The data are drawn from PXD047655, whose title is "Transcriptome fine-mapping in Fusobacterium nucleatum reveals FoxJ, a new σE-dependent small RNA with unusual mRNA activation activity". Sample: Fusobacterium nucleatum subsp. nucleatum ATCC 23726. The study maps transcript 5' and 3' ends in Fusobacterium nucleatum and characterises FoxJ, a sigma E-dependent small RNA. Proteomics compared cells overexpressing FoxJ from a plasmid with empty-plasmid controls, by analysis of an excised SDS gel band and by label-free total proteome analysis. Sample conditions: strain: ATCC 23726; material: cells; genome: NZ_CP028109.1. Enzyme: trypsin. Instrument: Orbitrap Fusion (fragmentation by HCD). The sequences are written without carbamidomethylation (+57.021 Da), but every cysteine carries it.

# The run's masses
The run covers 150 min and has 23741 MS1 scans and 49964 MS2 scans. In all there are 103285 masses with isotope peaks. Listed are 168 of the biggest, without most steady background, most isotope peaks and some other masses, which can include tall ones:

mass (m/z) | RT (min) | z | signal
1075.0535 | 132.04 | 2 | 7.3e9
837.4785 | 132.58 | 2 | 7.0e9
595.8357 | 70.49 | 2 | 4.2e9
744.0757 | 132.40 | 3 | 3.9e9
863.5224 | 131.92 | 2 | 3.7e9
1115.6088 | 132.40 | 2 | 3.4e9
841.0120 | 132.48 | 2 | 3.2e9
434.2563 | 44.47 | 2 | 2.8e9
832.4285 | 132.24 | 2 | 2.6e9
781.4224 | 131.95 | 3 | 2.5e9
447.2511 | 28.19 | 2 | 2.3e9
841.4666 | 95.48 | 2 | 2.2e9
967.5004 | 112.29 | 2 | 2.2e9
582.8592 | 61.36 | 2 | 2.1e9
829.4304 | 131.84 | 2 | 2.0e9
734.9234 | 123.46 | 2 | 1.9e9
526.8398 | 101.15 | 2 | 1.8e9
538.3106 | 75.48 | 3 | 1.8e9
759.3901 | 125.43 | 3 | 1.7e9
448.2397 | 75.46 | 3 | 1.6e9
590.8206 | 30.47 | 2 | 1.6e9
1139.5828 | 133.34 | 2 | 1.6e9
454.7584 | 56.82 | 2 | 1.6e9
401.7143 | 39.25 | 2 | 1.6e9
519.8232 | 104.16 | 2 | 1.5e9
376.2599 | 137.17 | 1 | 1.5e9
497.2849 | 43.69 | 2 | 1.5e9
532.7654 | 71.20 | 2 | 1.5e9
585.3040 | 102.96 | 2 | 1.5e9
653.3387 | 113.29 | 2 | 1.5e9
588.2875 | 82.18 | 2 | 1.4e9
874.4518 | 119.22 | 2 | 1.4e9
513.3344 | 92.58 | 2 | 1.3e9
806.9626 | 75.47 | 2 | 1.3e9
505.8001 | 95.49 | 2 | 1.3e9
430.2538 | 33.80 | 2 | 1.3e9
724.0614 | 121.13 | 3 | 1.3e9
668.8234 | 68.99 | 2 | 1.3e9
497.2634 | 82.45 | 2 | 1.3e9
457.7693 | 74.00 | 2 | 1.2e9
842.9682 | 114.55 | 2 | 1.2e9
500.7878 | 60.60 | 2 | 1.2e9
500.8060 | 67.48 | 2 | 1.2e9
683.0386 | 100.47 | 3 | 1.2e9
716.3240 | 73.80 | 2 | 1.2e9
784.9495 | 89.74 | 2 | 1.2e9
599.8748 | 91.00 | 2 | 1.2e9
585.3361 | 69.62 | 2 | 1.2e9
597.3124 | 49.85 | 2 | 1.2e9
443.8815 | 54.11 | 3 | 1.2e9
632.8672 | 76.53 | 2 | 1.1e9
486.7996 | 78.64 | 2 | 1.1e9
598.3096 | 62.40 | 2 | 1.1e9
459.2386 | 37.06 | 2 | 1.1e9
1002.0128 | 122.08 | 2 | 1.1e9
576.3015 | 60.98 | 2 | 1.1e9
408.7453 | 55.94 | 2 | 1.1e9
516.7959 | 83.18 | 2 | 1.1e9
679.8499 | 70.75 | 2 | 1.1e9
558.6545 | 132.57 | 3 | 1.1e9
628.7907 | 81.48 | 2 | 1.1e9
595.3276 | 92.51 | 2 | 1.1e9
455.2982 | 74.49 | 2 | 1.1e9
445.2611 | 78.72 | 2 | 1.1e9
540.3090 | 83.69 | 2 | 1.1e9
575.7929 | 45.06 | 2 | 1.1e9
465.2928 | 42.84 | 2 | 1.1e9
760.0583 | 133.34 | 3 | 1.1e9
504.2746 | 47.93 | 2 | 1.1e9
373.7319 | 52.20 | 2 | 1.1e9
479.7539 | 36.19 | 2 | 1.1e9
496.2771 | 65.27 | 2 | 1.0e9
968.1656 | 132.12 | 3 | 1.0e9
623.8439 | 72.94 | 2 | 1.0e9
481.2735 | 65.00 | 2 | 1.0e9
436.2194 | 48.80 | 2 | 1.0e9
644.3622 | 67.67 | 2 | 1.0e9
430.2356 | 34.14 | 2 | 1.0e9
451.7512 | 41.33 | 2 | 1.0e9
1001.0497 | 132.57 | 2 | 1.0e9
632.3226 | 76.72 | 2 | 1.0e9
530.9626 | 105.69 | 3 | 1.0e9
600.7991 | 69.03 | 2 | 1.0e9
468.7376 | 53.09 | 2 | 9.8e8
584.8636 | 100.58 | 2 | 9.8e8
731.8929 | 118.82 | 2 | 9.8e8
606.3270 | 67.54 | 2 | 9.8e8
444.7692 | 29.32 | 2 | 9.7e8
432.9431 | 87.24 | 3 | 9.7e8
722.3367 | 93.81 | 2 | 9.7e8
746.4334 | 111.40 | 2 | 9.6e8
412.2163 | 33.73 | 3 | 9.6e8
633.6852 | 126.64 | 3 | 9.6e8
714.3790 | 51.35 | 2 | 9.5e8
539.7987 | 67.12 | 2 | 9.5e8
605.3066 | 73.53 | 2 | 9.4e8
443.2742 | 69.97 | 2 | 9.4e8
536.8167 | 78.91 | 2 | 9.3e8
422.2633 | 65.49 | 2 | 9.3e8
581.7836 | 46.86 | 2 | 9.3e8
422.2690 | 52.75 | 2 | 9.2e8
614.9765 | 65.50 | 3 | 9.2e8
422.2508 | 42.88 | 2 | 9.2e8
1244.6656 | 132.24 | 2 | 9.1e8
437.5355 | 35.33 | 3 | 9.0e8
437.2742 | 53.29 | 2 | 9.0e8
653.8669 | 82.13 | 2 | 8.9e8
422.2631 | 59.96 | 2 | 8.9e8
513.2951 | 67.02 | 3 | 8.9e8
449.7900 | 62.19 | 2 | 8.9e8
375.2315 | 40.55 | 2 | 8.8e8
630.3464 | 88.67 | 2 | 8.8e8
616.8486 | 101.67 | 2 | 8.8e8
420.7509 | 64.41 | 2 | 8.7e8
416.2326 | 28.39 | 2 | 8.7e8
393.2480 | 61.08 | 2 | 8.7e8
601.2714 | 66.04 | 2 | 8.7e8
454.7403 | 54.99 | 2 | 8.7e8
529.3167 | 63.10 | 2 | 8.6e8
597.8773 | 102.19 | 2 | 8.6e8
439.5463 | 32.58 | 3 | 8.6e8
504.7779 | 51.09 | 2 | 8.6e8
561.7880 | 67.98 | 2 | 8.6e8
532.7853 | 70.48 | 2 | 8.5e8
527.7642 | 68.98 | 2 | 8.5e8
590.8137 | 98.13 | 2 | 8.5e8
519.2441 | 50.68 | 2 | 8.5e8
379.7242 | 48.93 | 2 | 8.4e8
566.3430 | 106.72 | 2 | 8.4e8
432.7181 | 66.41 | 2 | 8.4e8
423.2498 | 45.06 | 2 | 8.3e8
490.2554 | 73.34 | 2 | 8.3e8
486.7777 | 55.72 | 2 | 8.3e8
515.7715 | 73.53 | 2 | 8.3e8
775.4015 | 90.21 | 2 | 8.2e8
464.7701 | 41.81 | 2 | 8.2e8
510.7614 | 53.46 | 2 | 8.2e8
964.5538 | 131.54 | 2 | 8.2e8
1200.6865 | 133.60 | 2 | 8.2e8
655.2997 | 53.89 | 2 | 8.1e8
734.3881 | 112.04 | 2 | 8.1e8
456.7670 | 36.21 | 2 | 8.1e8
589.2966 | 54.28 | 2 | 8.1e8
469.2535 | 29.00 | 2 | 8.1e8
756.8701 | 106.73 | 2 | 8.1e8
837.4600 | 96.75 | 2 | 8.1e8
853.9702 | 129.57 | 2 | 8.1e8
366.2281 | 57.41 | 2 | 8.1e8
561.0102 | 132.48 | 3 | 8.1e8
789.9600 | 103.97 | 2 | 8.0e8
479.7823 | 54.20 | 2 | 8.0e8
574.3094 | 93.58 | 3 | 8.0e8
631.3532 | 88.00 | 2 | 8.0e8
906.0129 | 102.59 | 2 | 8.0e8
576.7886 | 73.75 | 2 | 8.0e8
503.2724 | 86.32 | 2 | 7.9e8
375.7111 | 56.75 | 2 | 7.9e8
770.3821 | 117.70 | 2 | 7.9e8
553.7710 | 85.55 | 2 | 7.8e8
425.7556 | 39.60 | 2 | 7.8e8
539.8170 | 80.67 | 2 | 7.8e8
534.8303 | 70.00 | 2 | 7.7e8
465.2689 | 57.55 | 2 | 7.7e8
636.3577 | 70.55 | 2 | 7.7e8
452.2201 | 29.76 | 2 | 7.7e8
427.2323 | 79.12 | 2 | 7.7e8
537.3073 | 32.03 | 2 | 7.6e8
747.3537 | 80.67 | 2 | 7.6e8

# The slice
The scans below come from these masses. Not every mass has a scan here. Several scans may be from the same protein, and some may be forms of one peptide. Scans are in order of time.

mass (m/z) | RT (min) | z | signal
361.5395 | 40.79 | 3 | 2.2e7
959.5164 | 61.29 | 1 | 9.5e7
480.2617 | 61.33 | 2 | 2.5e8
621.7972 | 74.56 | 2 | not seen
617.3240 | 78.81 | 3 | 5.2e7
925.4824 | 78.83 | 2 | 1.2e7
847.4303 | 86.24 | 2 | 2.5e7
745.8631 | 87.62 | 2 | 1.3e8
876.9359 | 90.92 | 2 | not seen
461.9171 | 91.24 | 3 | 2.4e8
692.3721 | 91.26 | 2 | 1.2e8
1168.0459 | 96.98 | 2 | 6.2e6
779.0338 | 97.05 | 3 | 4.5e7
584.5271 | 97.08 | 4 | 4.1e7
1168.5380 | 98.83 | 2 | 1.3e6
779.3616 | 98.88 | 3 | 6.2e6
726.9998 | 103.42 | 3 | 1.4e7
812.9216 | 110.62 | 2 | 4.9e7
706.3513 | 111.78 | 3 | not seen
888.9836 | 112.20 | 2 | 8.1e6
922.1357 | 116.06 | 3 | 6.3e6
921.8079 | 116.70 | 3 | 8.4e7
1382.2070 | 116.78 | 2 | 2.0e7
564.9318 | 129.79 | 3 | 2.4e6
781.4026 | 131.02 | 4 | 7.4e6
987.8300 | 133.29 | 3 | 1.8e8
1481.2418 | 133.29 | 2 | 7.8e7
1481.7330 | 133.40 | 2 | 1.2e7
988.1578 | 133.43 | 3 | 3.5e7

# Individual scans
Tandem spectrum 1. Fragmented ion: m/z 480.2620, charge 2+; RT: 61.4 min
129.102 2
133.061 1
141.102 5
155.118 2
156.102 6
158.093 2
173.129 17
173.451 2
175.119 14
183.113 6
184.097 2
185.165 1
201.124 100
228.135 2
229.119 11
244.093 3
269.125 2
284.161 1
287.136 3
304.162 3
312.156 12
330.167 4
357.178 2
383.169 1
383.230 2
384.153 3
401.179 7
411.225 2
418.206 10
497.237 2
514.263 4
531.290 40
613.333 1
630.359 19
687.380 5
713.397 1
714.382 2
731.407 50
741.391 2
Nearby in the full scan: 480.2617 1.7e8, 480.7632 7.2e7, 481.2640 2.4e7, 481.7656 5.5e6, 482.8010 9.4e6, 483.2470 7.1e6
Annotated peaks:
175.119 y_1
304.162 y_2
418.206 y_3
531.290 y_4
630.359 y_5
731.407 y_6
229.119 b_2
330.167 b_3
158.093 y_1-NH3
287.136 y_2-NH3
401.179 y_3-NH3
514.263 y_4-NH3
613.333 y_5-NH3
713.397 y_6-H2O
714.382 y_6-NH3
312.156 b_3-H2O
411.225 b_4-H2O
201.124 a_2
228.135 int LN
244.093 int NE
357.178 int LNE
Top hit: DITVLNER (confidence 0.99)
Source protein: Metallo-beta-lactamase domain protein (HMPREF0397_1186, D5RDA1)

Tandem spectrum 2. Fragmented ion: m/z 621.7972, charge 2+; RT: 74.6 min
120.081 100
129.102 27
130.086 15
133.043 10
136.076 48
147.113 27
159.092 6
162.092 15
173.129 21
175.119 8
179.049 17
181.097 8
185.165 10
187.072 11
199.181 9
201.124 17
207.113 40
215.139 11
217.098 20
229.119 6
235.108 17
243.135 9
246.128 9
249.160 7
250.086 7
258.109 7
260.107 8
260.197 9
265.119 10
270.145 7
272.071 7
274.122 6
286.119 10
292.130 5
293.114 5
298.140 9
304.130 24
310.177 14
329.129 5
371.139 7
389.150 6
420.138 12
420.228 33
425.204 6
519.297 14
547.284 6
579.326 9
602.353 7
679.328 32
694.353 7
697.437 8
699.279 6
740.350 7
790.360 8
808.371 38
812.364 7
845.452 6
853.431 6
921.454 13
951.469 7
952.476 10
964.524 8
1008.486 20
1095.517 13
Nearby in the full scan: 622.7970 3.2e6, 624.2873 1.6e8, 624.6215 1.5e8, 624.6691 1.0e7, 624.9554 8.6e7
Annotated peaks:
147.113 y_1
260.197 y_2
420.228 y_3
519.297 y_4
679.328 y_5
808.371 y_6
921.454 y_7
1008.486 y_8
1095.517 y_9
235.108 b_2
129.102 y_1-H2O
130.086 y_1-NH3
790.360 y_6-H2O
217.098 b_2-H2O
304.130 b_3-H2O
207.113 a_2
173.129 int SL-CO
201.124 int SL
215.139 int LE-CO
243.135 int LE
246.128 int CI-CO
260.107 int CV
274.122 int CI
371.139 int ECV-H2O
389.150 int ECV
420.138 int CVC
120.081 imm. F
133.043 imm. C(cam)
Top hit: FSSLECVCIK (confidence 0.99)
Source protein: Oxidoreductase, short chain dehydrogenase/reductase family protein (HMPREF0397_1018, D5RCT3)

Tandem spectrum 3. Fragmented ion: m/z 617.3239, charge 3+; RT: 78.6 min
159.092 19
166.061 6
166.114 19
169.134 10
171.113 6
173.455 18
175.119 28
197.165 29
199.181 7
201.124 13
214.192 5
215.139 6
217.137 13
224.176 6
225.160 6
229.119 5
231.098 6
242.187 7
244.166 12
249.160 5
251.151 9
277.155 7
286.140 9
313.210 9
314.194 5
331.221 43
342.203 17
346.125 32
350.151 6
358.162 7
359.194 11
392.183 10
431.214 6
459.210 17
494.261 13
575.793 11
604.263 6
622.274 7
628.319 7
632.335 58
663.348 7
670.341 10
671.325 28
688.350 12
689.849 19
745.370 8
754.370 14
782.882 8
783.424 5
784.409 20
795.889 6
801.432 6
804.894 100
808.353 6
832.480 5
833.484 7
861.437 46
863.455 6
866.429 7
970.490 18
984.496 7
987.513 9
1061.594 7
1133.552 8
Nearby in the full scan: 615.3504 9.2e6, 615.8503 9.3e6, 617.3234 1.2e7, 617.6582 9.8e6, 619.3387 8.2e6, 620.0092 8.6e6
Annotated peaks:
175.119 y_1
331.221 y_2
166.114 y_2++
688.350 y_6
801.432 y_7
987.513 y_8
494.261 y_8++
575.793 y_9++
632.335 y_10++
689.849 y_11++
754.370 y_12++
804.894 y_13++
861.437 y_14++
242.187 b_2
863.455 b_7
313.210 y_2-H2O
314.194 y_2-NH3
670.341 y_6-H2O
671.325 y_6-NH3
783.424 y_7-H2O
784.409 y_7-NH3
970.490 y_8-NH3
1133.552 y_9-NH3
745.370 y_12-H2O++
795.889 y_13-H2O++
224.176 b_2-H2O
225.160 b_2-NH3
214.192 a_2
171.113 int IG
201.124 int DL-CO
215.139 int IT
229.119 int DL
231.098 int TE
249.160 int LY-CO
277.155 int LY
346.125 int TED
350.151 int YW
358.162 int EDL
392.183 int DLY
459.210 int ITED
159.092 imm. W
Top hit: KITEDLYWIGANDRR (confidence 0.99)
Source protein: Metallo-beta-lactamase domain protein (HMPREF0397_1186, D5RDA1)

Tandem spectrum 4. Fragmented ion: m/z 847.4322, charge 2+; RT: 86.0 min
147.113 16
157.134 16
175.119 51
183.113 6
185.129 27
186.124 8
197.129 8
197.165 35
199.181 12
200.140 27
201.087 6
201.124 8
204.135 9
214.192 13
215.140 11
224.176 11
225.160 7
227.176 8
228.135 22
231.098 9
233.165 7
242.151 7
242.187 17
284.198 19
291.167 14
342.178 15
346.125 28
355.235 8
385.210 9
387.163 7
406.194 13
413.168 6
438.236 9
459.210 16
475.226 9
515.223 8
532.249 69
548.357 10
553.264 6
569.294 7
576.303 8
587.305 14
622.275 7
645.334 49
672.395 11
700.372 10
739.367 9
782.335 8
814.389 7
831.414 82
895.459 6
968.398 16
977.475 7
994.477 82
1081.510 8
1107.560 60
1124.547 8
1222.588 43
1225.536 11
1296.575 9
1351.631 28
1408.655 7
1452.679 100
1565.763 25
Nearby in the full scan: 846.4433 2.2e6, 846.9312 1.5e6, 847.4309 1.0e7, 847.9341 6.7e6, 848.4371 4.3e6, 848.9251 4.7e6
Against scan 3, this peptide measures about 156.10 Da lighter. Shared peaks include scan 3's b_2 and y_1. Moved by the same mass: scan 3's y_6 to 532.249 (y_5 here), y_7 to 645.334 (y_6 here), y_8 to 831.414 (y_7 here).
Annotated peaks:
175.119 y_1
475.226 y_4
532.249 y_5
645.334 y_6
831.414 y_7
994.477 y_8
1107.560 y_9
1222.588 y_10
1351.631 y_11
1452.679 y_12
1565.763 y_13
242.187 b_2
587.305 b_5
387.163 y_3-NH3
515.223 y_5-NH3
814.389 y_7-NH3
224.176 b_2-H2O
225.160 b_2-NH3
569.294 b_5-H2O
214.192 a_2
197.129 int IT-H2O
215.140 int IT
231.098 int TE
242.151 int IGA
346.125 int TED
459.210 int ITED
Top hit: KITEDLYWIGANDR (confidence 0.99)
Source protein: Metallo-beta-lactamase domain protein (HMPREF0397_1186, D5RDA1)
Probable second peptide in the scan: LGIIAGSIGENDDFSGK [z=2] - y_1 147.113, y_2 204.135, b_3 284.198, y_3 291.167, y_4 438.236, y_5 553.264, y_7 782.335, y_9 968.398, y_12 1225.536, y_13 1296.575

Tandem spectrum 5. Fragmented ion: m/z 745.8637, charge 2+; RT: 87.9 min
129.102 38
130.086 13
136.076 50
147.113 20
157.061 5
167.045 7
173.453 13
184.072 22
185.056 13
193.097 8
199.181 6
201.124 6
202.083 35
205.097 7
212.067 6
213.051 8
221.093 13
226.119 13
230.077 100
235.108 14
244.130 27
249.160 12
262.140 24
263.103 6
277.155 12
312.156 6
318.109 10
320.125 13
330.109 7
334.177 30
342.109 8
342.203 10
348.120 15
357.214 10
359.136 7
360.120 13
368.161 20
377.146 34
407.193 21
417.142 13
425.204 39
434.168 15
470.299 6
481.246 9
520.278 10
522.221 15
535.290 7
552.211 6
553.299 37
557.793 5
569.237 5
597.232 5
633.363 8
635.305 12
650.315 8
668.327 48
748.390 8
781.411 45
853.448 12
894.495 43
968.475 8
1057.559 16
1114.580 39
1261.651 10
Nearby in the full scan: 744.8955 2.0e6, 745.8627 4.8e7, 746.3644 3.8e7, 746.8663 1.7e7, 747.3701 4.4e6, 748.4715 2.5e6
Annotated peaks:
147.113 y_1
262.140 y_2
425.204 y_3
553.299 y_4
668.327 y_5
781.411 y_6
894.495 y_7
1057.559 y_8
1114.580 y_9
557.793 y_9++
1261.651 y_10
230.077 b_2
377.146 b_3
434.168 b_4
597.232 b_5
129.102 y_1-H2O
130.086 y_1-NH3
244.130 y_2-H2O
407.193 y_3-H2O
535.290 y_4-H2O
650.315 y_5-H2O
520.278 y_8-H2O++
212.067 b_2-H2O
213.051 b_2-NH3
359.136 b_3-H2O
360.120 b_3-NH3
417.142 b_4-NH3
202.083 a_2
569.237 a_5
193.097 int GY-CO
205.097 int FG
221.093 int GY
235.108 int DF-CO
249.160 int YL-CO
263.103 int DF
277.155 int YL
320.125 int DFG
334.177 int GYL
342.203 int LID
357.214 int IDK
368.161 int FGY
470.299 int LIDK
481.246 int FGYL
522.221 int DKYD
136.076 imm. Y
Top hit: NDFGYLIDKYDK (confidence 0.50); or NDFGYIIDKYDK (confidence 0.50)
The I/L forms fit the peaks equally well.
Source protein: Metallo-beta-lactamase domain protein (HMPREF0397_1186, D5RDA1)

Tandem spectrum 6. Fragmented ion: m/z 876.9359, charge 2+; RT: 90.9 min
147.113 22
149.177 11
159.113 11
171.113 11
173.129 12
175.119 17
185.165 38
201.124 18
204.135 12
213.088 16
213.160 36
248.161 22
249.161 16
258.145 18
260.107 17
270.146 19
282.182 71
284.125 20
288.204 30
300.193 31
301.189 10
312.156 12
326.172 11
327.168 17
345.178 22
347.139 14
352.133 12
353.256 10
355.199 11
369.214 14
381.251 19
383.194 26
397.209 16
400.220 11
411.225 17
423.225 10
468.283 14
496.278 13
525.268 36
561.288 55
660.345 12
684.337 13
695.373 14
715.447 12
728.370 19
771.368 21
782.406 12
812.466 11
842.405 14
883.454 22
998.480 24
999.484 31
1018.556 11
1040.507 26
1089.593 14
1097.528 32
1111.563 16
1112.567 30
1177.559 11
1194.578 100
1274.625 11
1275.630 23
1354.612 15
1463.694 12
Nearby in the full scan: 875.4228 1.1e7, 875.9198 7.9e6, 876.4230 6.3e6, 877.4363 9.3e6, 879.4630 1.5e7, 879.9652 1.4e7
Annotated peaks:
147.113 y_1
423.225 y_3
684.337 y_5
771.368 y_6
842.405 y_7
1040.507 y_9
1097.528 y_10
1194.578 y_11
1354.612 y_12
213.160 b_2
300.193 b_3
258.145 y_2-H2O
1177.559 y_11-NH3
282.182 b_3-H2O
381.251 b_4-H2O
185.165 a_2
270.146 int PTA
327.168 int GPTA
347.139 int SVC
Top hit: VLSVCPGPTASNFFEK (confidence 0.99)
Source protein: Oxidoreductase, short chain dehydrogenase/reductase family protein (HMPREF0397_1018, D5RCT3)

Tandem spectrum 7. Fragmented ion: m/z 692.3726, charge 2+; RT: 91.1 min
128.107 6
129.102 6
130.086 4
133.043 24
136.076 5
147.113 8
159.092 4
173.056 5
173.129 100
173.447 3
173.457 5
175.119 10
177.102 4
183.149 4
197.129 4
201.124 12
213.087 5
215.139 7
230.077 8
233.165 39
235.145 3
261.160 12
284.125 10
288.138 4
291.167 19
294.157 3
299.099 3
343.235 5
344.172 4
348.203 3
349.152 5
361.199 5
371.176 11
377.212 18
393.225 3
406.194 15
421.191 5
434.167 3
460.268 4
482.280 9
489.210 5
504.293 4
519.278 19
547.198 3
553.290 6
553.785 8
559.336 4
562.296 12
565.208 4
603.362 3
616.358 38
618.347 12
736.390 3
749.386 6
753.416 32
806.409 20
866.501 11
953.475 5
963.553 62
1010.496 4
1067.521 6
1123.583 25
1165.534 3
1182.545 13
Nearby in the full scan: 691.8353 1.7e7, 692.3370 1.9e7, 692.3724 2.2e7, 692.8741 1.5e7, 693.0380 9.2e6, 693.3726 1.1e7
Annotated peaks:
175.119 y_1
361.199 y_2
460.268 y_3
559.336 y_4
616.358 y_5
753.416 y_6
377.212 y_6++
866.501 y_7
963.553 y_8
482.280 y_8++
1123.583 y_9
562.296 y_9++
261.160 b_2
421.191 b_3
344.172 y_2-NH3
736.390 y_6-NH3
553.785 y_9-NH3++
233.165 a_2
294.157 int HGV
348.203 int PLH
371.176 int ICP
393.225 int HGVV
504.293 int PLHGV
603.362 int PLHGVV
133.043 imm. C(cam)
159.092 imm. W
Top hit: FICPLHGVVWR (confidence 0.99)
Source protein: Metallo-beta-lactamase domain protein (HMPREF0397_1186, D5RDA1)

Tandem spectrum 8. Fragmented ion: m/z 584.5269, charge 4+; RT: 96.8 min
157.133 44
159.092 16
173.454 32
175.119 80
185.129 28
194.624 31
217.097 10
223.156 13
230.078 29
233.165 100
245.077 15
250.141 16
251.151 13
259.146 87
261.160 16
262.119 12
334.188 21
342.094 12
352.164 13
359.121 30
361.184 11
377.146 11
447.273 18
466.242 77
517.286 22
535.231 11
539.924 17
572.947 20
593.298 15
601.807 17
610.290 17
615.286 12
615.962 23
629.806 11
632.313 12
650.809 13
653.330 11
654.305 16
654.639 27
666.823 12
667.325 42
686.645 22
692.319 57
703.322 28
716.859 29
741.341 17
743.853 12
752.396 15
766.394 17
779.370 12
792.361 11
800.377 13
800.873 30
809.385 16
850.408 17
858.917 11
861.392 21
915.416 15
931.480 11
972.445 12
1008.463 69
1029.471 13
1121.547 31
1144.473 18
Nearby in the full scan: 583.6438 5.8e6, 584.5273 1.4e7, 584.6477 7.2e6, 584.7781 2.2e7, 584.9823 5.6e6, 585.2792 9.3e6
Annotated peaks:
175.119 y_1
194.624 y_3++
517.286 y_4
259.146 y_4++
632.313 y_5
931.480 y_7
466.242 y_7++
601.807 y_9++
809.385 y_12++
539.924 y_12+++
858.917 y_13++
572.947 y_13+++
615.962 y_14+++
654.305 y_15+++
692.319 y_16+++
741.341 y_17+++
261.160 b_2
250.141 y_4-H2O++
615.286 y_5-NH3
1029.471 y_8-NH3
593.298 y_9-NH3++
650.809 y_10-NH3++
743.853 y_11-NH3++
800.377 y_12-H2O++
800.873 y_12-NH3++
850.408 y_13-NH3++
972.445 y_15-NH3++
233.165 a_2
230.078 int ND
245.077 int DE
262.119 int FN
359.121 int NDE
377.146 int FND
159.092 imm. W
654.639 y_15+++ 13C
Top hit: LFNDEVNWDRDWLDEGRR (confidence 0.99)
Source protein: Metallo-beta-lactamase domain protein (HMPREF0397_1186, D5RDA1)

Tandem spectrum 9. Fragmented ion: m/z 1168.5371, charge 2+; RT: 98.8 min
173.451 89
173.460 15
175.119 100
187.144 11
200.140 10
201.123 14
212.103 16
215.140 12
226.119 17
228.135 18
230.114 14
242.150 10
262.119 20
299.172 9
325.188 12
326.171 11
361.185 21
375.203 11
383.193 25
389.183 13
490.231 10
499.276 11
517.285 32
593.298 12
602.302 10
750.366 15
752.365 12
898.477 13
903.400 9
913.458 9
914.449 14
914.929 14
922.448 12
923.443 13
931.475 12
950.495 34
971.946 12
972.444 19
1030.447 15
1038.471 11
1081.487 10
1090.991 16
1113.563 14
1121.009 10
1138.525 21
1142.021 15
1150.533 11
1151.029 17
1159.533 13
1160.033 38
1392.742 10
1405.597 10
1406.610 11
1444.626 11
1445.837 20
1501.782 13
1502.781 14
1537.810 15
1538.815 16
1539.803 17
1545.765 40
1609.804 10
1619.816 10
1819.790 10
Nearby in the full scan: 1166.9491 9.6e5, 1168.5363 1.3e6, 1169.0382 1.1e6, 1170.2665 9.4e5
Relative to scan 8, the neutral mass is about 0.98 Da heavier. Shared peaks include scan 8's y_1, y_4 and y_7.
Annotated peaks:
175.119 y_1
517.285 y_4
931.475 y_7
752.365 y_11++
1038.471 y_16++
375.203 b_3
490.231 b_4
1405.597 b_11
1819.790 b_14
1081.487 b_17++
499.276 y_4-H2O
913.458 y_7-H2O
914.449 y_7-NH3
593.298 y_9-NH3++
914.929 y_14-H2O++
972.444 y_15-H2O++
1159.533 p-H2O++
1160.033 p-NH3++
1406.610 b_11 13C
Top hit: LFNDEVN[+0.9840]WDRDWLDEGRR (confidence 0.65)
Source protein: Metallo-beta-lactamase domain protein (HMPREF0397_1186, D5RDA1), if the peptide is right

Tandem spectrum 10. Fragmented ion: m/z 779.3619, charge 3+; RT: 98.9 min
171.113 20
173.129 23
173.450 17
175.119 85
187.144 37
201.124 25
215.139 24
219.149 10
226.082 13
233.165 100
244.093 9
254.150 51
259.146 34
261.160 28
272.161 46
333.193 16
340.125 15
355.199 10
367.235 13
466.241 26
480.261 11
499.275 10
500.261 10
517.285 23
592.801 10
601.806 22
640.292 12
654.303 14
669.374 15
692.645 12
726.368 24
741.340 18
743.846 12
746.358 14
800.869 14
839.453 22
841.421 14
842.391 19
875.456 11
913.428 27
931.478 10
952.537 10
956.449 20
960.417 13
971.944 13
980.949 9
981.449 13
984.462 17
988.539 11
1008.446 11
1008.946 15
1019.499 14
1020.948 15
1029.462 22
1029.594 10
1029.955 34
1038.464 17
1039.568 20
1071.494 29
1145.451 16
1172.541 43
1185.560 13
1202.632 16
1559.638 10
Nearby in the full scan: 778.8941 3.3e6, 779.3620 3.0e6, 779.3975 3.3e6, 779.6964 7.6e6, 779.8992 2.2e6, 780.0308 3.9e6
Relative to scan 8, the neutral mass is about 0.99 Da heavier. Shared peaks include scan 8's b_2, y_1, y_4, y_4++, y_7, y_7++, y_9++ and y_15+++. Shifted by that mass, divided by the ion's charge: that scan's y_16+++ to 692.645.
Annotated peaks:
175.119 y_1
517.285 y_4
259.146 y_4++
931.478 y_7
466.241 y_7++
601.806 y_9++
980.949 y_15++
654.303 y_15+++
1038.464 y_16++
692.645 y_16+++
261.160 b_2
499.275 y_4-H2O
500.261 y_4-NH3
592.801 y_9-H2O++
743.846 y_11-NH3++
800.869 y_12-NH3++
971.944 y_15-H2O++
1029.955 y_16-NH3++
233.165 a_2
981.449 y_15++ 13C
Top hit: LFN[+0.9840]DEVNWDRDWLDEGRR (confidence 0.80); or LFNDEVN[+0.9840]WDRDWLDEGRR (confidence 0.05)
Localization is not certain.
Source protein: Metallo-beta-lactamase domain protein (HMPREF0397_1186, D5RDA1)

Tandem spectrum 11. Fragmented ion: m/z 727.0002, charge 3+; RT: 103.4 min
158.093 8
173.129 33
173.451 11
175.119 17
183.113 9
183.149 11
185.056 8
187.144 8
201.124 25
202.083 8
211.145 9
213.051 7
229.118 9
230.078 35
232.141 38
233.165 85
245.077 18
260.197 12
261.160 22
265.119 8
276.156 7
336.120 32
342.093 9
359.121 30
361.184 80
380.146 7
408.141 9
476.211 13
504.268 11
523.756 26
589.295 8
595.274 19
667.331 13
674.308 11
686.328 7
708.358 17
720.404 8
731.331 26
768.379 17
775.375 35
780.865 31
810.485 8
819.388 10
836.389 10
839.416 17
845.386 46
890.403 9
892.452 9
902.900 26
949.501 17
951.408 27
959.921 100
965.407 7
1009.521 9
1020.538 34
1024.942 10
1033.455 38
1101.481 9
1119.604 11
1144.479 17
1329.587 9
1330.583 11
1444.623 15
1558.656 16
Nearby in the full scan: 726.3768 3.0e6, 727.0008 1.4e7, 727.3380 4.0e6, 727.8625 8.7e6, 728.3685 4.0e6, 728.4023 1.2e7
Against scan 8, this peptide measures about 156.10 Da lighter. Shared peaks include scan 8's b_2 and y_1. Shifted by that mass, divided by the ion's charge: that scan's y_4 to 361.184 (y_3 here), y_5 to 476.211 (y_4 here), y_7 to 775.375 (y_6 here), y_9++ to 523.756 (y_8++ here), y_12++ to 731.331 (y_11++ here).
Annotated peaks:
175.119 y_1
232.141 y_2
361.184 y_3
476.211 y_4
589.295 y_5
775.375 y_6
890.403 y_7
523.756 y_8++
674.308 y_10++
731.331 y_11++
780.865 y_12++
845.386 y_13++
902.900 y_14++
959.921 y_15++
1033.455 y_16++
261.160 b_2
158.093 y_1-NH3
1330.583 y_10-NH3
1444.623 y_11-NH3
836.389 y_13-H2O++
951.408 y_15-NH3++
1024.942 y_16-NH3++
233.165 a_2
201.124 int EV-CO
202.083 int ND-CO
229.118 int EV
230.078 int ND
245.077 int DE
359.121 int NDE
Top hit: LFNDEVNWDRDWLDEGR (confidence 0.99)
Source protein: Metallo-beta-lactamase domain protein (HMPREF0397_1186, D5RDA1)

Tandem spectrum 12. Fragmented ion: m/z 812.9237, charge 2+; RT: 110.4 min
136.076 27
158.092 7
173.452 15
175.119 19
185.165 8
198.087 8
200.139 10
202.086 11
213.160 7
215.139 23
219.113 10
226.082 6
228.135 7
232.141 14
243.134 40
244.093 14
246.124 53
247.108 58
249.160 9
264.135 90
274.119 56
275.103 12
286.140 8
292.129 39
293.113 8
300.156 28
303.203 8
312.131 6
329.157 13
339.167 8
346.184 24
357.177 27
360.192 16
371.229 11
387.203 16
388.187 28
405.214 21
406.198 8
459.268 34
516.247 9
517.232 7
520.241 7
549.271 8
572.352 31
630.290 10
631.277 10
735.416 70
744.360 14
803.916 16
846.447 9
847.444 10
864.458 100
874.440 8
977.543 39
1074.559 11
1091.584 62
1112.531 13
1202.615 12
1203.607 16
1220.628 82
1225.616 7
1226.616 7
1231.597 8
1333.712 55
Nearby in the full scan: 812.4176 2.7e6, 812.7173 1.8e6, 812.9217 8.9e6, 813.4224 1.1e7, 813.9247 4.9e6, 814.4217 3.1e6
Annotated peaks:
175.119 y_1
232.141 y_2
346.184 y_3
459.268 y_4
572.352 y_5
735.416 y_6
864.458 y_7
977.543 y_8
1091.584 y_9
1220.628 y_10
1333.712 y_11
292.129 b_2
405.214 b_3
158.092 y_1-NH3
329.157 y_3-NH3
846.447 y_7-H2O
1074.559 y_9-NH3
1202.615 y_10-H2O
1203.607 y_10-NH3
274.119 b_2-H2O
275.103 b_2-NH3
387.203 b_3-H2O
388.187 b_3-NH3
516.247 b_4-H2O
517.232 b_4-NH3
630.290 b_5-H2O
631.277 b_5-NH3
744.360 b_6-NH3
264.135 a_2
803.916 p-H2O++
200.139 int NI-CO
215.139 int IE-CO
226.082 int EN-H2O
228.135 int NI
243.134 int IE
244.093 int EN
293.113 int EY
339.167 int IEN-H2O
357.177 int IEN
406.198 int YIE
520.241 int YIEN
136.076 imm. Y
847.444 y_7-H2O 13C
Top hit: QYIENIEYLLNGR (confidence 0.99)
Source protein: Metallo-beta-lactamase domain protein (HMPREF0397_1186, D5RDA1)

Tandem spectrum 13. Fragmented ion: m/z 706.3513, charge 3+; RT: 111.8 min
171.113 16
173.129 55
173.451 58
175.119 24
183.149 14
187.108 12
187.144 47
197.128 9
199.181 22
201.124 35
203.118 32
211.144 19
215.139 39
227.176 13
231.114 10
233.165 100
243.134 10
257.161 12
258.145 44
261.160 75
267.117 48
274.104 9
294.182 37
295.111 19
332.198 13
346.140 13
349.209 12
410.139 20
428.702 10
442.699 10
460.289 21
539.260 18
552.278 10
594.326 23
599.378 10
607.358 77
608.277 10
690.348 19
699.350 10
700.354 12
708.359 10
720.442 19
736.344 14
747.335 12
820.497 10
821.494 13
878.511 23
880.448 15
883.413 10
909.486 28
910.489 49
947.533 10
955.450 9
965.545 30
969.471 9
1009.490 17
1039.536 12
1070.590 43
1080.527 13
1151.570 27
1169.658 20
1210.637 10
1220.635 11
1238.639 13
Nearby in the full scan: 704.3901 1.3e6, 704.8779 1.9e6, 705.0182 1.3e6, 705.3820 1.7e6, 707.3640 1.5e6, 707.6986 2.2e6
Annotated peaks:
294.182 y_2
197.128 y_3++
594.326 y_5
820.497 y_7
1070.590 y_9
1169.658 y_10
295.111 b_2
410.139 b_3
965.545 y_8-H2O
231.114 b_2-CH4SO
346.140 b_3-CH4SO
747.335 b_7-CH4SO
267.117 a_2
700.354 p-H2O+++
Top hit: M[+15.9949]FDVSNTHVSYLISNVFK (confidence 0.90)
Source protein: Metallo-beta-lactamase domain protein (HMPREF0397_1186, D5RDA1)
Probable second peptide in the scan: LFISANAYSGESGTIFSVVR [z=3] - y_1 175.119, b_2 261.160, y_4 460.289, y_5 607.358, y_6 720.442, y_7 821.494, y_8 878.511, y_12 1238.639

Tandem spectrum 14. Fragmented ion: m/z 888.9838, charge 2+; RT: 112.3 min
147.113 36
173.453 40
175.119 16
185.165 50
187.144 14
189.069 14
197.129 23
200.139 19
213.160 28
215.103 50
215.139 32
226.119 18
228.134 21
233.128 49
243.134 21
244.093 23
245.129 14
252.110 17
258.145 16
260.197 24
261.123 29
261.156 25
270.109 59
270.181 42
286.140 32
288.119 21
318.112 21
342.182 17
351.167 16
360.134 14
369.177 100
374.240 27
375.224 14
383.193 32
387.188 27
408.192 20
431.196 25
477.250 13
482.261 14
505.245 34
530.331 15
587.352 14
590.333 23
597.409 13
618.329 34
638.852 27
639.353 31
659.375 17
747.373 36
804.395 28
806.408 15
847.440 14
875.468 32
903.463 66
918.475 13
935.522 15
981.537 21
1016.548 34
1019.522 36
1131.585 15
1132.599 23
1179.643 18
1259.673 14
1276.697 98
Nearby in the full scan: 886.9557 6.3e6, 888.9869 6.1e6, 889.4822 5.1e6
Annotated peaks: no ion series assigned
Top hit: none found
Several fragments fit a peptide of similar m/z: VDATIPPFYIEGVINK [z=2] - y_1 147.113, b_2 215.103, y_2 261.156, b_3 286.140, y_3 374.240, b_4 387.188, y_5 530.331, y_6 659.375, y_8 935.522, y_10 1179.643, y_11 1276.697

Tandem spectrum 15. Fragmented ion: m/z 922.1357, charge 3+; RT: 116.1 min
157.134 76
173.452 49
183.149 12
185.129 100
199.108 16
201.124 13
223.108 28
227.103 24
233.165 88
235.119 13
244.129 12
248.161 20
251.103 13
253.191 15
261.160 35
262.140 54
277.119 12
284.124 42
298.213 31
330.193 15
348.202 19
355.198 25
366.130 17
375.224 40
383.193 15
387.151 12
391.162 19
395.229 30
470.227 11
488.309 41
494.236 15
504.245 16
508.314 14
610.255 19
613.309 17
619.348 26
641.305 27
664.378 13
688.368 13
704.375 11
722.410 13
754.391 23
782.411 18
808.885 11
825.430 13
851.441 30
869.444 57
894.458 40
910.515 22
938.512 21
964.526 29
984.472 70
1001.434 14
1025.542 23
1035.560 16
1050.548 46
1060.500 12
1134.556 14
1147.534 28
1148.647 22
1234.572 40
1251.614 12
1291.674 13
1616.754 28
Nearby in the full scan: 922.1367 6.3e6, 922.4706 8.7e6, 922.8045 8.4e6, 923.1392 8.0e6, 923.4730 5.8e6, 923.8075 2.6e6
Annotated peaks:
262.140 y_2
375.224 y_3
488.309 y_4
619.348 y_5
782.411 y_6
869.444 y_7
984.472 y_8
1147.534 y_9
1234.572 y_10
1616.754 y_14
808.885 y_14++
185.129 b_2
298.213 b_3
688.368 b_6
938.512 b_8
1035.560 b_9
1148.647 b_10
244.129 y_2-H2O
383.193 y_6-NH3++
851.441 y_7-H2O
157.134 a_2
910.515 a_8
199.108 int PE-CO
223.108 int SY-CO
227.103 int PE
233.165 int LF-CO
235.119 int HP
251.103 int SY
261.160 int LF
277.119 int FE
284.124 int PEG
348.202 int IHP
366.130 int SYN[+0.9840]
391.162 int FEN
470.227 int PEGVS
494.236 int ENIH
504.245 int LFEN
Top hit: LALFENIHPIPEGVSYN[+0.9840]SYMLLDK (confidence 0.99)
Source protein: Metallo-beta-lactamase domain protein (HMPREF0397_1186, D5RDA1)

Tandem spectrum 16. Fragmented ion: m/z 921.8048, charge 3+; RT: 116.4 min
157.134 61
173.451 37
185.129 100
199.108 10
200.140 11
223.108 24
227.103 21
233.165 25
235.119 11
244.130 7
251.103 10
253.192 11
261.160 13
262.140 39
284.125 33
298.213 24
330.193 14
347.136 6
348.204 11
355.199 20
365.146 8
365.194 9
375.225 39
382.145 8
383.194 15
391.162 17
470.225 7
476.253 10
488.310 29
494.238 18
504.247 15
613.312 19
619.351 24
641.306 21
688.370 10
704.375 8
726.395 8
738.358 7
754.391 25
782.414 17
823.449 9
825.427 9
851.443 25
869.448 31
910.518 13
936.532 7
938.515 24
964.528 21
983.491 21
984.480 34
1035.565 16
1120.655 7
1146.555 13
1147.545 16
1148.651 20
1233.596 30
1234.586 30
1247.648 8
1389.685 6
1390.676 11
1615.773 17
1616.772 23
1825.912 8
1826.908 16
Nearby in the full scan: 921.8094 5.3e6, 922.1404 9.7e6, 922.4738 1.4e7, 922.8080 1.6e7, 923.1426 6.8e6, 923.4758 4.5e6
Compared with scan 15, this peptide measures about 0.99 Da lighter. Recurring here: that scan's b_9, b_10, y_2, y_3, y_4, y_5, y_6 and y_7. Shifted by that mass: scan 15's y_8 to 983.491, y_9 to 1146.555, y_10 to 1233.596, y_14 to 1615.773.
Annotated peaks:
262.140 y_2
375.225 y_3
488.310 y_4
619.351 y_5
782.414 y_6
869.448 y_7
983.491 y_8
1146.555 y_9
1233.596 y_10
1389.685 y_12
1615.773 y_14
1825.912 y_16
185.129 b_2
298.213 b_3
688.370 b_6
938.515 b_8
1035.565 b_9
1148.651 b_10
244.130 y_2-H2O
383.194 y_6-NH3++
851.443 y_7-H2O
157.134 a_2
910.518 a_8
1120.655 a_10
199.108 int PE-CO
223.108 int SY-CO
227.103 int PE
233.165 int LF-CO
235.119 int HP
251.103 int SY
261.160 int LF
284.125 int PEG
347.136 int SYN-H2O
348.204 int IHP
365.146 int SYN
365.194 int NIH
382.145 int SYM
391.162 int FEN
470.225 int PEGVS
494.238 int ENIH
504.247 int LFEN
1616.772 y_14 13C
1826.908 y_16 13C
Top hit: LALFENIHPIPEGVSYNSYMLLDK (confidence 0.98)
Source protein: Metallo-beta-lactamase domain protein (HMPREF0397_1186, D5RDA1)

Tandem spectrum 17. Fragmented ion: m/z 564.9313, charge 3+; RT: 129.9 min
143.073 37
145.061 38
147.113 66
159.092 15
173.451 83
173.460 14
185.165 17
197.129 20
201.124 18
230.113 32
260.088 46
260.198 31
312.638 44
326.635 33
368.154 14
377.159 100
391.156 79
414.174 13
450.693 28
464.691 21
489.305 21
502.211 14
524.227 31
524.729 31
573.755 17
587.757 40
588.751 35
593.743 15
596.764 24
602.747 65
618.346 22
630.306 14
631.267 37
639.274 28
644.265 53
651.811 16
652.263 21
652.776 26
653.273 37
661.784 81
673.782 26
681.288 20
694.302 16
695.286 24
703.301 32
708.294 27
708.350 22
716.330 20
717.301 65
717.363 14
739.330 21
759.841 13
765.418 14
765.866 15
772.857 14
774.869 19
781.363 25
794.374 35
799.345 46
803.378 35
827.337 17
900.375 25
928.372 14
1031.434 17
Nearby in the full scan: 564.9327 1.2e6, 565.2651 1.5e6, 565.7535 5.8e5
Annotated peaks:
147.113 y_1
260.198 y_2
489.305 y_4
618.346 y_5
765.418 y_6
774.869 y_12++
803.378 y_13++
145.061 b_2
260.088 b_3
928.372 b_8
651.811 y_10-H2O++
708.350 y_11-H2O++
765.866 y_12-H2O++
794.374 y_13-H2O++
900.375 a_8
Top hit: SGDLLQEFFETQIK with a calcium ion in place of two protons (+37.947 Da); the site is not settled (confidence 0.90)
Source protein: Metallo-beta-lactamase domain protein (HMPREF0397_1186, D5RDA1)

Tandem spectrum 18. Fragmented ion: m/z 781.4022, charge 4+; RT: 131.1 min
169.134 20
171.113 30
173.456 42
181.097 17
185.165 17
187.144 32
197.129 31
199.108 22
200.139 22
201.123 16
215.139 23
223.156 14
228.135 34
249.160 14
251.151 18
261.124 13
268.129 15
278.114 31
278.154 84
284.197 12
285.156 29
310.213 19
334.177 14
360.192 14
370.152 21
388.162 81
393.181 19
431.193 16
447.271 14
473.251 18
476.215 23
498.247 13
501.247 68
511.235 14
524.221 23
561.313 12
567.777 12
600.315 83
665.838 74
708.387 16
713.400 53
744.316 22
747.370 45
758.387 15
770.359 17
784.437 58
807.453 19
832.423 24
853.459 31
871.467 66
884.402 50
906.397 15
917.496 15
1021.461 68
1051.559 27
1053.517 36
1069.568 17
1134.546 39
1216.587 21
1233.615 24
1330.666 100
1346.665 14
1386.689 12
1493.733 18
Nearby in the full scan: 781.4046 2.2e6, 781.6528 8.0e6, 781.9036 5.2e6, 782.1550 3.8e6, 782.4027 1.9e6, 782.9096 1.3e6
Annotated peaks:
278.154 y_2
393.181 y_3
524.221 y_4
770.359 y_6
884.402 y_7
1021.461 y_8
511.235 y_8++
1134.546 y_9
567.777 y_9++
1233.615 y_10
1330.666 y_11
665.838 y_11++
1493.733 y_12
747.370 y_12++
832.423 y_14++
388.162 b_3
501.247 b_4
600.315 b_5
713.400 b_6
784.437 b_7
871.467 b_8
1069.568 b_10
1346.665 b_12
261.124 y_2-NH3
1216.587 y_10-NH3
370.152 b_3-H2O
853.459 b_8-H2O
473.251 a_4
169.134 int PV-CO
171.113 int LG
181.097 int PT-H2O
197.129 int PV
199.108 int PT
200.139 int NL-CO
223.156 int HI-CO
228.135 int NL
251.151 int HI
278.114 int YN
284.197 int VIA
285.156 int NLG
310.213 int PVI
334.177 int GIY
360.192 int YPV
447.271 int PVIH
476.215 int PTYN
498.247 int HNFV
561.313 int PVIHN
708.387 int PVIHNF
Top hit: YSHIVIASPTYNLGIYPVIHNFVMDMK (confidence 0.50); or YSHLVIASPTYNLGIYPVIHNFVMDMK (confidence 0.50)
The I/L forms fit the peaks equally well.
Source protein: Metallo-beta-lactamase domain protein (HMPREF0397_1186, D5RDA1)

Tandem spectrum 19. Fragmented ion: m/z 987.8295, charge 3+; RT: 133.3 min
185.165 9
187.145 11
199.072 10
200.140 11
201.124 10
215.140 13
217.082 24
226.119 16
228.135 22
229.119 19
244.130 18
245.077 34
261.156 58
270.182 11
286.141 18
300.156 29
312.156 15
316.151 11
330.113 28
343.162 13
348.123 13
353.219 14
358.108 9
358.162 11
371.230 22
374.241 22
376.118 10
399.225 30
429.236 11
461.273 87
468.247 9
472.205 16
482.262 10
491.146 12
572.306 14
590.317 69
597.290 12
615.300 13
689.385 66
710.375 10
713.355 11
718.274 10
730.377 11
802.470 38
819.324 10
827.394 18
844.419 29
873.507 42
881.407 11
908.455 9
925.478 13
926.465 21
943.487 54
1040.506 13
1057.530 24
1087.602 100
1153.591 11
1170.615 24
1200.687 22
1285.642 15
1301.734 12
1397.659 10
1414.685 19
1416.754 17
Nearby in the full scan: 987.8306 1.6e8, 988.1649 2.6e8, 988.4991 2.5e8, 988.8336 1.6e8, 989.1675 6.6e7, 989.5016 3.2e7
Annotated peaks:
261.156 y_2
374.241 y_3
461.273 y_4
590.317 y_5
689.385 y_6
802.470 y_7
873.507 y_8
1087.602 y_10
1200.687 y_11
1301.734 y_12
1416.754 y_13
270.182 b_3
371.230 b_4
730.377 b_8
844.419 b_9
943.487 b_10
1057.530 b_11
1170.615 b_12
1285.642 b_13
1414.685 b_14
244.130 y_2-NH3
572.306 y_5-H2O
353.219 b_4-H2O
713.355 b_8-NH3
827.394 b_9-NH3
925.478 b_10-H2O
926.465 b_10-NH3
1040.506 b_11-NH3
1153.591 b_12-NH3
1397.659 b_14-NH3
187.145 int LT-CO
199.072 int DT-H2O
200.140 int NL-CO
201.124 int SL
215.140 int LT
217.082 int DT
228.135 int NL
229.119 int LD
245.077 int DE
286.141 int VDA
300.156 int DAL
316.151 int VES
330.113 int MDT-H2O
343.162 int NLD
348.123 int MDT
358.108 int DEM-H2O
358.162 int LDE
376.118 int DEM
399.225 int LVDA
429.236 int DTLV
472.205 int NLDE
491.146 int DEMD
Top hit: VGLTSSANNVNLDEMDTLVDALVESLNK (confidence 0.99)
Source protein: Metallo-beta-lactamase domain protein (HMPREF0397_1186, D5RDA1)

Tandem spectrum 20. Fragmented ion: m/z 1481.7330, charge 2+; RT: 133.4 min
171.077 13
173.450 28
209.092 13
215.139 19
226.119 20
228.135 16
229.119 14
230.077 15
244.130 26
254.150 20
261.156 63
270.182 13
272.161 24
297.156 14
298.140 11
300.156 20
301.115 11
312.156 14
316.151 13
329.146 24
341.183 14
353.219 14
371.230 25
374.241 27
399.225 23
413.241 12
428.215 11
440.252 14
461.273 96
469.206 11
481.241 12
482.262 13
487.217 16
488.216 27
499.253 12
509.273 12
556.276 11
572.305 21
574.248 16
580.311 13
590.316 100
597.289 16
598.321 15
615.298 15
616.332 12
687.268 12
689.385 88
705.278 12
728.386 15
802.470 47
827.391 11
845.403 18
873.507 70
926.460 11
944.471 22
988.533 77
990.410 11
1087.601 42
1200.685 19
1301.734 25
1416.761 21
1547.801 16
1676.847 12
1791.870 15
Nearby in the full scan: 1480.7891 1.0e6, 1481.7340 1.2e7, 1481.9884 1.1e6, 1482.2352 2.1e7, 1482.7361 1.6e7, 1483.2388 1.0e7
Compared with scan 19, the neutral mass is about 0.98 Da heavier. Recurring here: that scan's y_5, y_6, y_7, y_8, y_10, y_11, y_12 and y_13. Shifted by that mass: that scan's b_9 to 845.403, b_10 to 944.471.
Annotated peaks:
261.156 y_2
374.241 y_3
461.273 y_4
590.316 y_5
689.385 y_6
802.470 y_7
873.507 y_8
988.533 y_9
1087.601 y_10
1200.685 y_11
1301.734 y_12
1416.761 y_13
1547.801 y_14
1676.847 y_15
1791.870 y_16
270.182 b_3
371.230 b_4
616.332 b_7
845.403 b_9
944.471 b_10
244.130 y_2-NH3
572.305 y_5-H2O
353.219 b_4-H2O
440.252 b_5-H2O
598.321 b_7-H2O
827.391 b_9-H2O
926.460 b_10-H2O
215.139 int LT
228.135 int NL
229.119 int LD
230.077 int NN[+0.9840]
254.150 int GLT-H2O
272.161 int GLT
298.140 int VES-H2O
300.156 int DAL
301.115 int ANN[+0.9840]
316.151 int VES
329.146 int NN[+0.9840]V
399.225 int LVDA
413.241 int ALVE
Top hit: VGLTSSANN[+0.9840]VNLDEMDTLVDALVESLNK (confidence 0.75); or VGLTSSAN[+0.9840]NVNLDEMDTLVDALVESLNK (confidence 0.25)
Localization is not certain.
Source protein: Metallo-beta-lactamase domain protein (HMPREF0397_1186, D5RDA1)

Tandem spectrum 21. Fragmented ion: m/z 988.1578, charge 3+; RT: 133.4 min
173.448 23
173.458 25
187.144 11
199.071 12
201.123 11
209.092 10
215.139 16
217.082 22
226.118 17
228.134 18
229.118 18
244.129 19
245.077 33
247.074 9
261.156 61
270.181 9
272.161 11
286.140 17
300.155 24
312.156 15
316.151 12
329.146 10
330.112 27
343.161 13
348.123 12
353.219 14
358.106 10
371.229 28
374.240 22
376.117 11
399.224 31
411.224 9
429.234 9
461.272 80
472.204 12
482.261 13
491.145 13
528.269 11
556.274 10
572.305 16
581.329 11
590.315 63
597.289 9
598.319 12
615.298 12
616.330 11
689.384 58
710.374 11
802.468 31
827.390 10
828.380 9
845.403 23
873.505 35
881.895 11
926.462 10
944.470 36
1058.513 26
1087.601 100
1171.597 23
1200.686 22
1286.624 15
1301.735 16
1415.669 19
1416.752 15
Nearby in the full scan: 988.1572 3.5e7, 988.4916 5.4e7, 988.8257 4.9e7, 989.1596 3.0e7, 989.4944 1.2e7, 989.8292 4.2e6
Relative to scan 19, this peptide measures about 0.98 Da heavier. Recurring here: scan 19's y_5, y_6, y_7, y_8, y_10, y_11, y_12 and y_13. Moved by the same mass: scan 19's b_9 to 845.403, b_10 to 944.470, b_11 to 1058.513, b_12 to 1171.597, b_13 to 1286.624.
Annotated peaks:
261.156 y_2
374.240 y_3
461.272 y_4
590.315 y_5
689.384 y_6
802.468 y_7
873.505 y_8
1087.601 y_10
1200.686 y_11
1301.735 y_12
1416.752 y_13
270.181 b_3
371.229 b_4
616.330 b_7
845.403 b_9
944.470 b_10
1058.513 b_11
1171.597 b_12
1286.624 b_13
1415.669 b_14
244.129 y_2-NH3
572.305 y_5-H2O
353.219 b_4-H2O
598.319 b_7-H2O
827.390 b_9-H2O
828.380 b_9-NH3
926.462 b_10-H2O
187.144 int LT-CO
199.071 int DT-H2O
201.123 int SL
215.139 int LT
217.082 int DT
228.134 int NL
229.118 int LD
245.077 int DE
247.074 int MD
272.161 int GLT
286.140 int VDA
300.155 int DAL
316.151 int VES
329.146 int NN[+0.9840]V
330.112 int MDT-H2O
343.161 int NLD
348.123 int MDT
358.106 int DEM-H2O
376.117 int DEM
399.224 int LVDA
429.234 int DTLV
472.204 int NLDE
491.145 int DEMD
Top hit: VGLTSSANN[+0.9840]VNLDEMDTLVDALVESLNK (confidence 0.65); or VGLTSSAN[+0.9840]NVNLDEMDTLVDALVESLNK (confidence 0.30)
Localization is not certain.
Source protein: Metallo-beta-lactamase domain protein (HMPREF0397_1186, D5RDA1)

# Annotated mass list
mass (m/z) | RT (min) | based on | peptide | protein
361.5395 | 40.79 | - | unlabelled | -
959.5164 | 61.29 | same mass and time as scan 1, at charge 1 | DITVLNER | Metallo-beta-lactamase domain protein (D5RDA1)
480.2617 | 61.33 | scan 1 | DITVLNER | Metallo-beta-lactamase domain protein (D5RDA1)
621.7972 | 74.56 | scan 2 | FSSLECVCIK | Oxidoreductase, short chain dehydrogenase/reductase family protein (D5RCT3)
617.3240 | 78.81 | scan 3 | KITEDLYWIGANDRR | Metallo-beta-lactamase domain protein (D5RDA1)
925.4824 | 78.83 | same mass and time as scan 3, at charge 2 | KITEDLYWIGANDRR | Metallo-beta-lactamase domain protein (D5RDA1)
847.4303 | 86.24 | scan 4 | KITEDLYWIGANDR | Metallo-beta-lactamase domain protein (D5RDA1)
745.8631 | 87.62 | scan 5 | NDFGYLIDKYDK (I or L uncertain) | Metallo-beta-lactamase domain protein (D5RDA1)
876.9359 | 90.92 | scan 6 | VLSVCPGPTASNFFEK | Oxidoreductase, short chain dehydrogenase/reductase family protein (D5RCT3)
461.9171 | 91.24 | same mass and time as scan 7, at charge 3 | FICPLHGVVWR | Metallo-beta-lactamase domain protein (D5RDA1)
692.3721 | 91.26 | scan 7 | FICPLHGVVWR | Metallo-beta-lactamase domain protein (D5RDA1)
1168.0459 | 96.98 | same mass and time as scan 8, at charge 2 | LFNDEVNWDRDWLDEGRR | Metallo-beta-lactamase domain protein (D5RDA1)
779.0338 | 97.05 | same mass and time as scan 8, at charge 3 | LFNDEVNWDRDWLDEGRR | Metallo-beta-lactamase domain protein (D5RDA1)
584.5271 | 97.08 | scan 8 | LFNDEVNWDRDWLDEGRR | Metallo-beta-lactamase domain protein (D5RDA1)
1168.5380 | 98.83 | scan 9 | LFNDEVN[+0.9840]WDRDWLDEGRR (uncertain) | Metallo-beta-lactamase domain protein (D5RDA1), if the peptide is right
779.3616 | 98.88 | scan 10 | LFN[+0.9840]DEVNWDRDWLDEGRR (site uncertain) | Metallo-beta-lactamase domain protein (D5RDA1)
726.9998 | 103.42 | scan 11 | LFNDEVNWDRDWLDEGR | Metallo-beta-lactamase domain protein (D5RDA1)
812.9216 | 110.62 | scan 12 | QYIENIEYLLNGR | Metallo-beta-lactamase domain protein (D5RDA1)
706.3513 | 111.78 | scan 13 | M[+15.9949]FDVSNTHVSYLISNVFK | Metallo-beta-lactamase domain protein (D5RDA1)
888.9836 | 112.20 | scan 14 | unlabelled | -
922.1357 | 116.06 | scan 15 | LALFENIHPIPEGVSYN[+0.9840]SYMLLDK | Metallo-beta-lactamase domain protein (D5RDA1)
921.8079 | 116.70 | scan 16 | LALFENIHPIPEGVSYNSYMLLDK | Metallo-beta-lactamase domain protein (D5RDA1)
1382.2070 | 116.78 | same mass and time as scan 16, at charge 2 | LALFENIHPIPEGVSYNSYMLLDK | Metallo-beta-lactamase domain protein (D5RDA1)
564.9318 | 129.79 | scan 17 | SGDLLQEFFETQIK + a calcium ion in place of two protons (+37.947 Da) (site open) | Metallo-beta-lactamase domain protein (D5RDA1)
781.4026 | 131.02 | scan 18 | YSHIVIASPTYNLGIYPVIHNFVMDMK (I or L uncertain) | Metallo-beta-lactamase domain protein (D5RDA1)
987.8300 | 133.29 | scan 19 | VGLTSSANNVNLDEMDTLVDALVESLNK | Metallo-beta-lactamase domain protein (D5RDA1)
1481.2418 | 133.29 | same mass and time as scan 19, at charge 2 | VGLTSSANNVNLDEMDTLVDALVESLNK | Metallo-beta-lactamase domain protein (D5RDA1)
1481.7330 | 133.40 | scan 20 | VGLTSSANN[+0.9840]VNLDEMDTLVDALVESLNK (site uncertain) | Metallo-beta-lactamase domain protein (D5RDA1)
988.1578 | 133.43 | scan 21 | VGLTSSANN[+0.9840]VNLDEMDTLVDALVESLNK (site uncertain) | Metallo-beta-lactamase domain protein (D5RDA1)

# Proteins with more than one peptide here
- Scans 1, 3, 4, 5, 7, 8, 10, 11, 12, 13, 15, 16, 17, 18, 19, 20 and 21: 13 peptides of Metallo-beta-lactamase domain protein (HMPREF0397_1186, D5RDA1). These scans cover residues 6-44, 59-71, 180-197, 226-248, 291-335 and 356-405 of its 405 residues. Scan 9 may belong here too.
- Scans 2 and 6: 2 peptides of Oxidoreductase, short chain dehydrogenase/reductase family protein (HMPREF0397_1018, D5RCT3). These scans cover residues 49-58 and 174-189 of its 257 residues.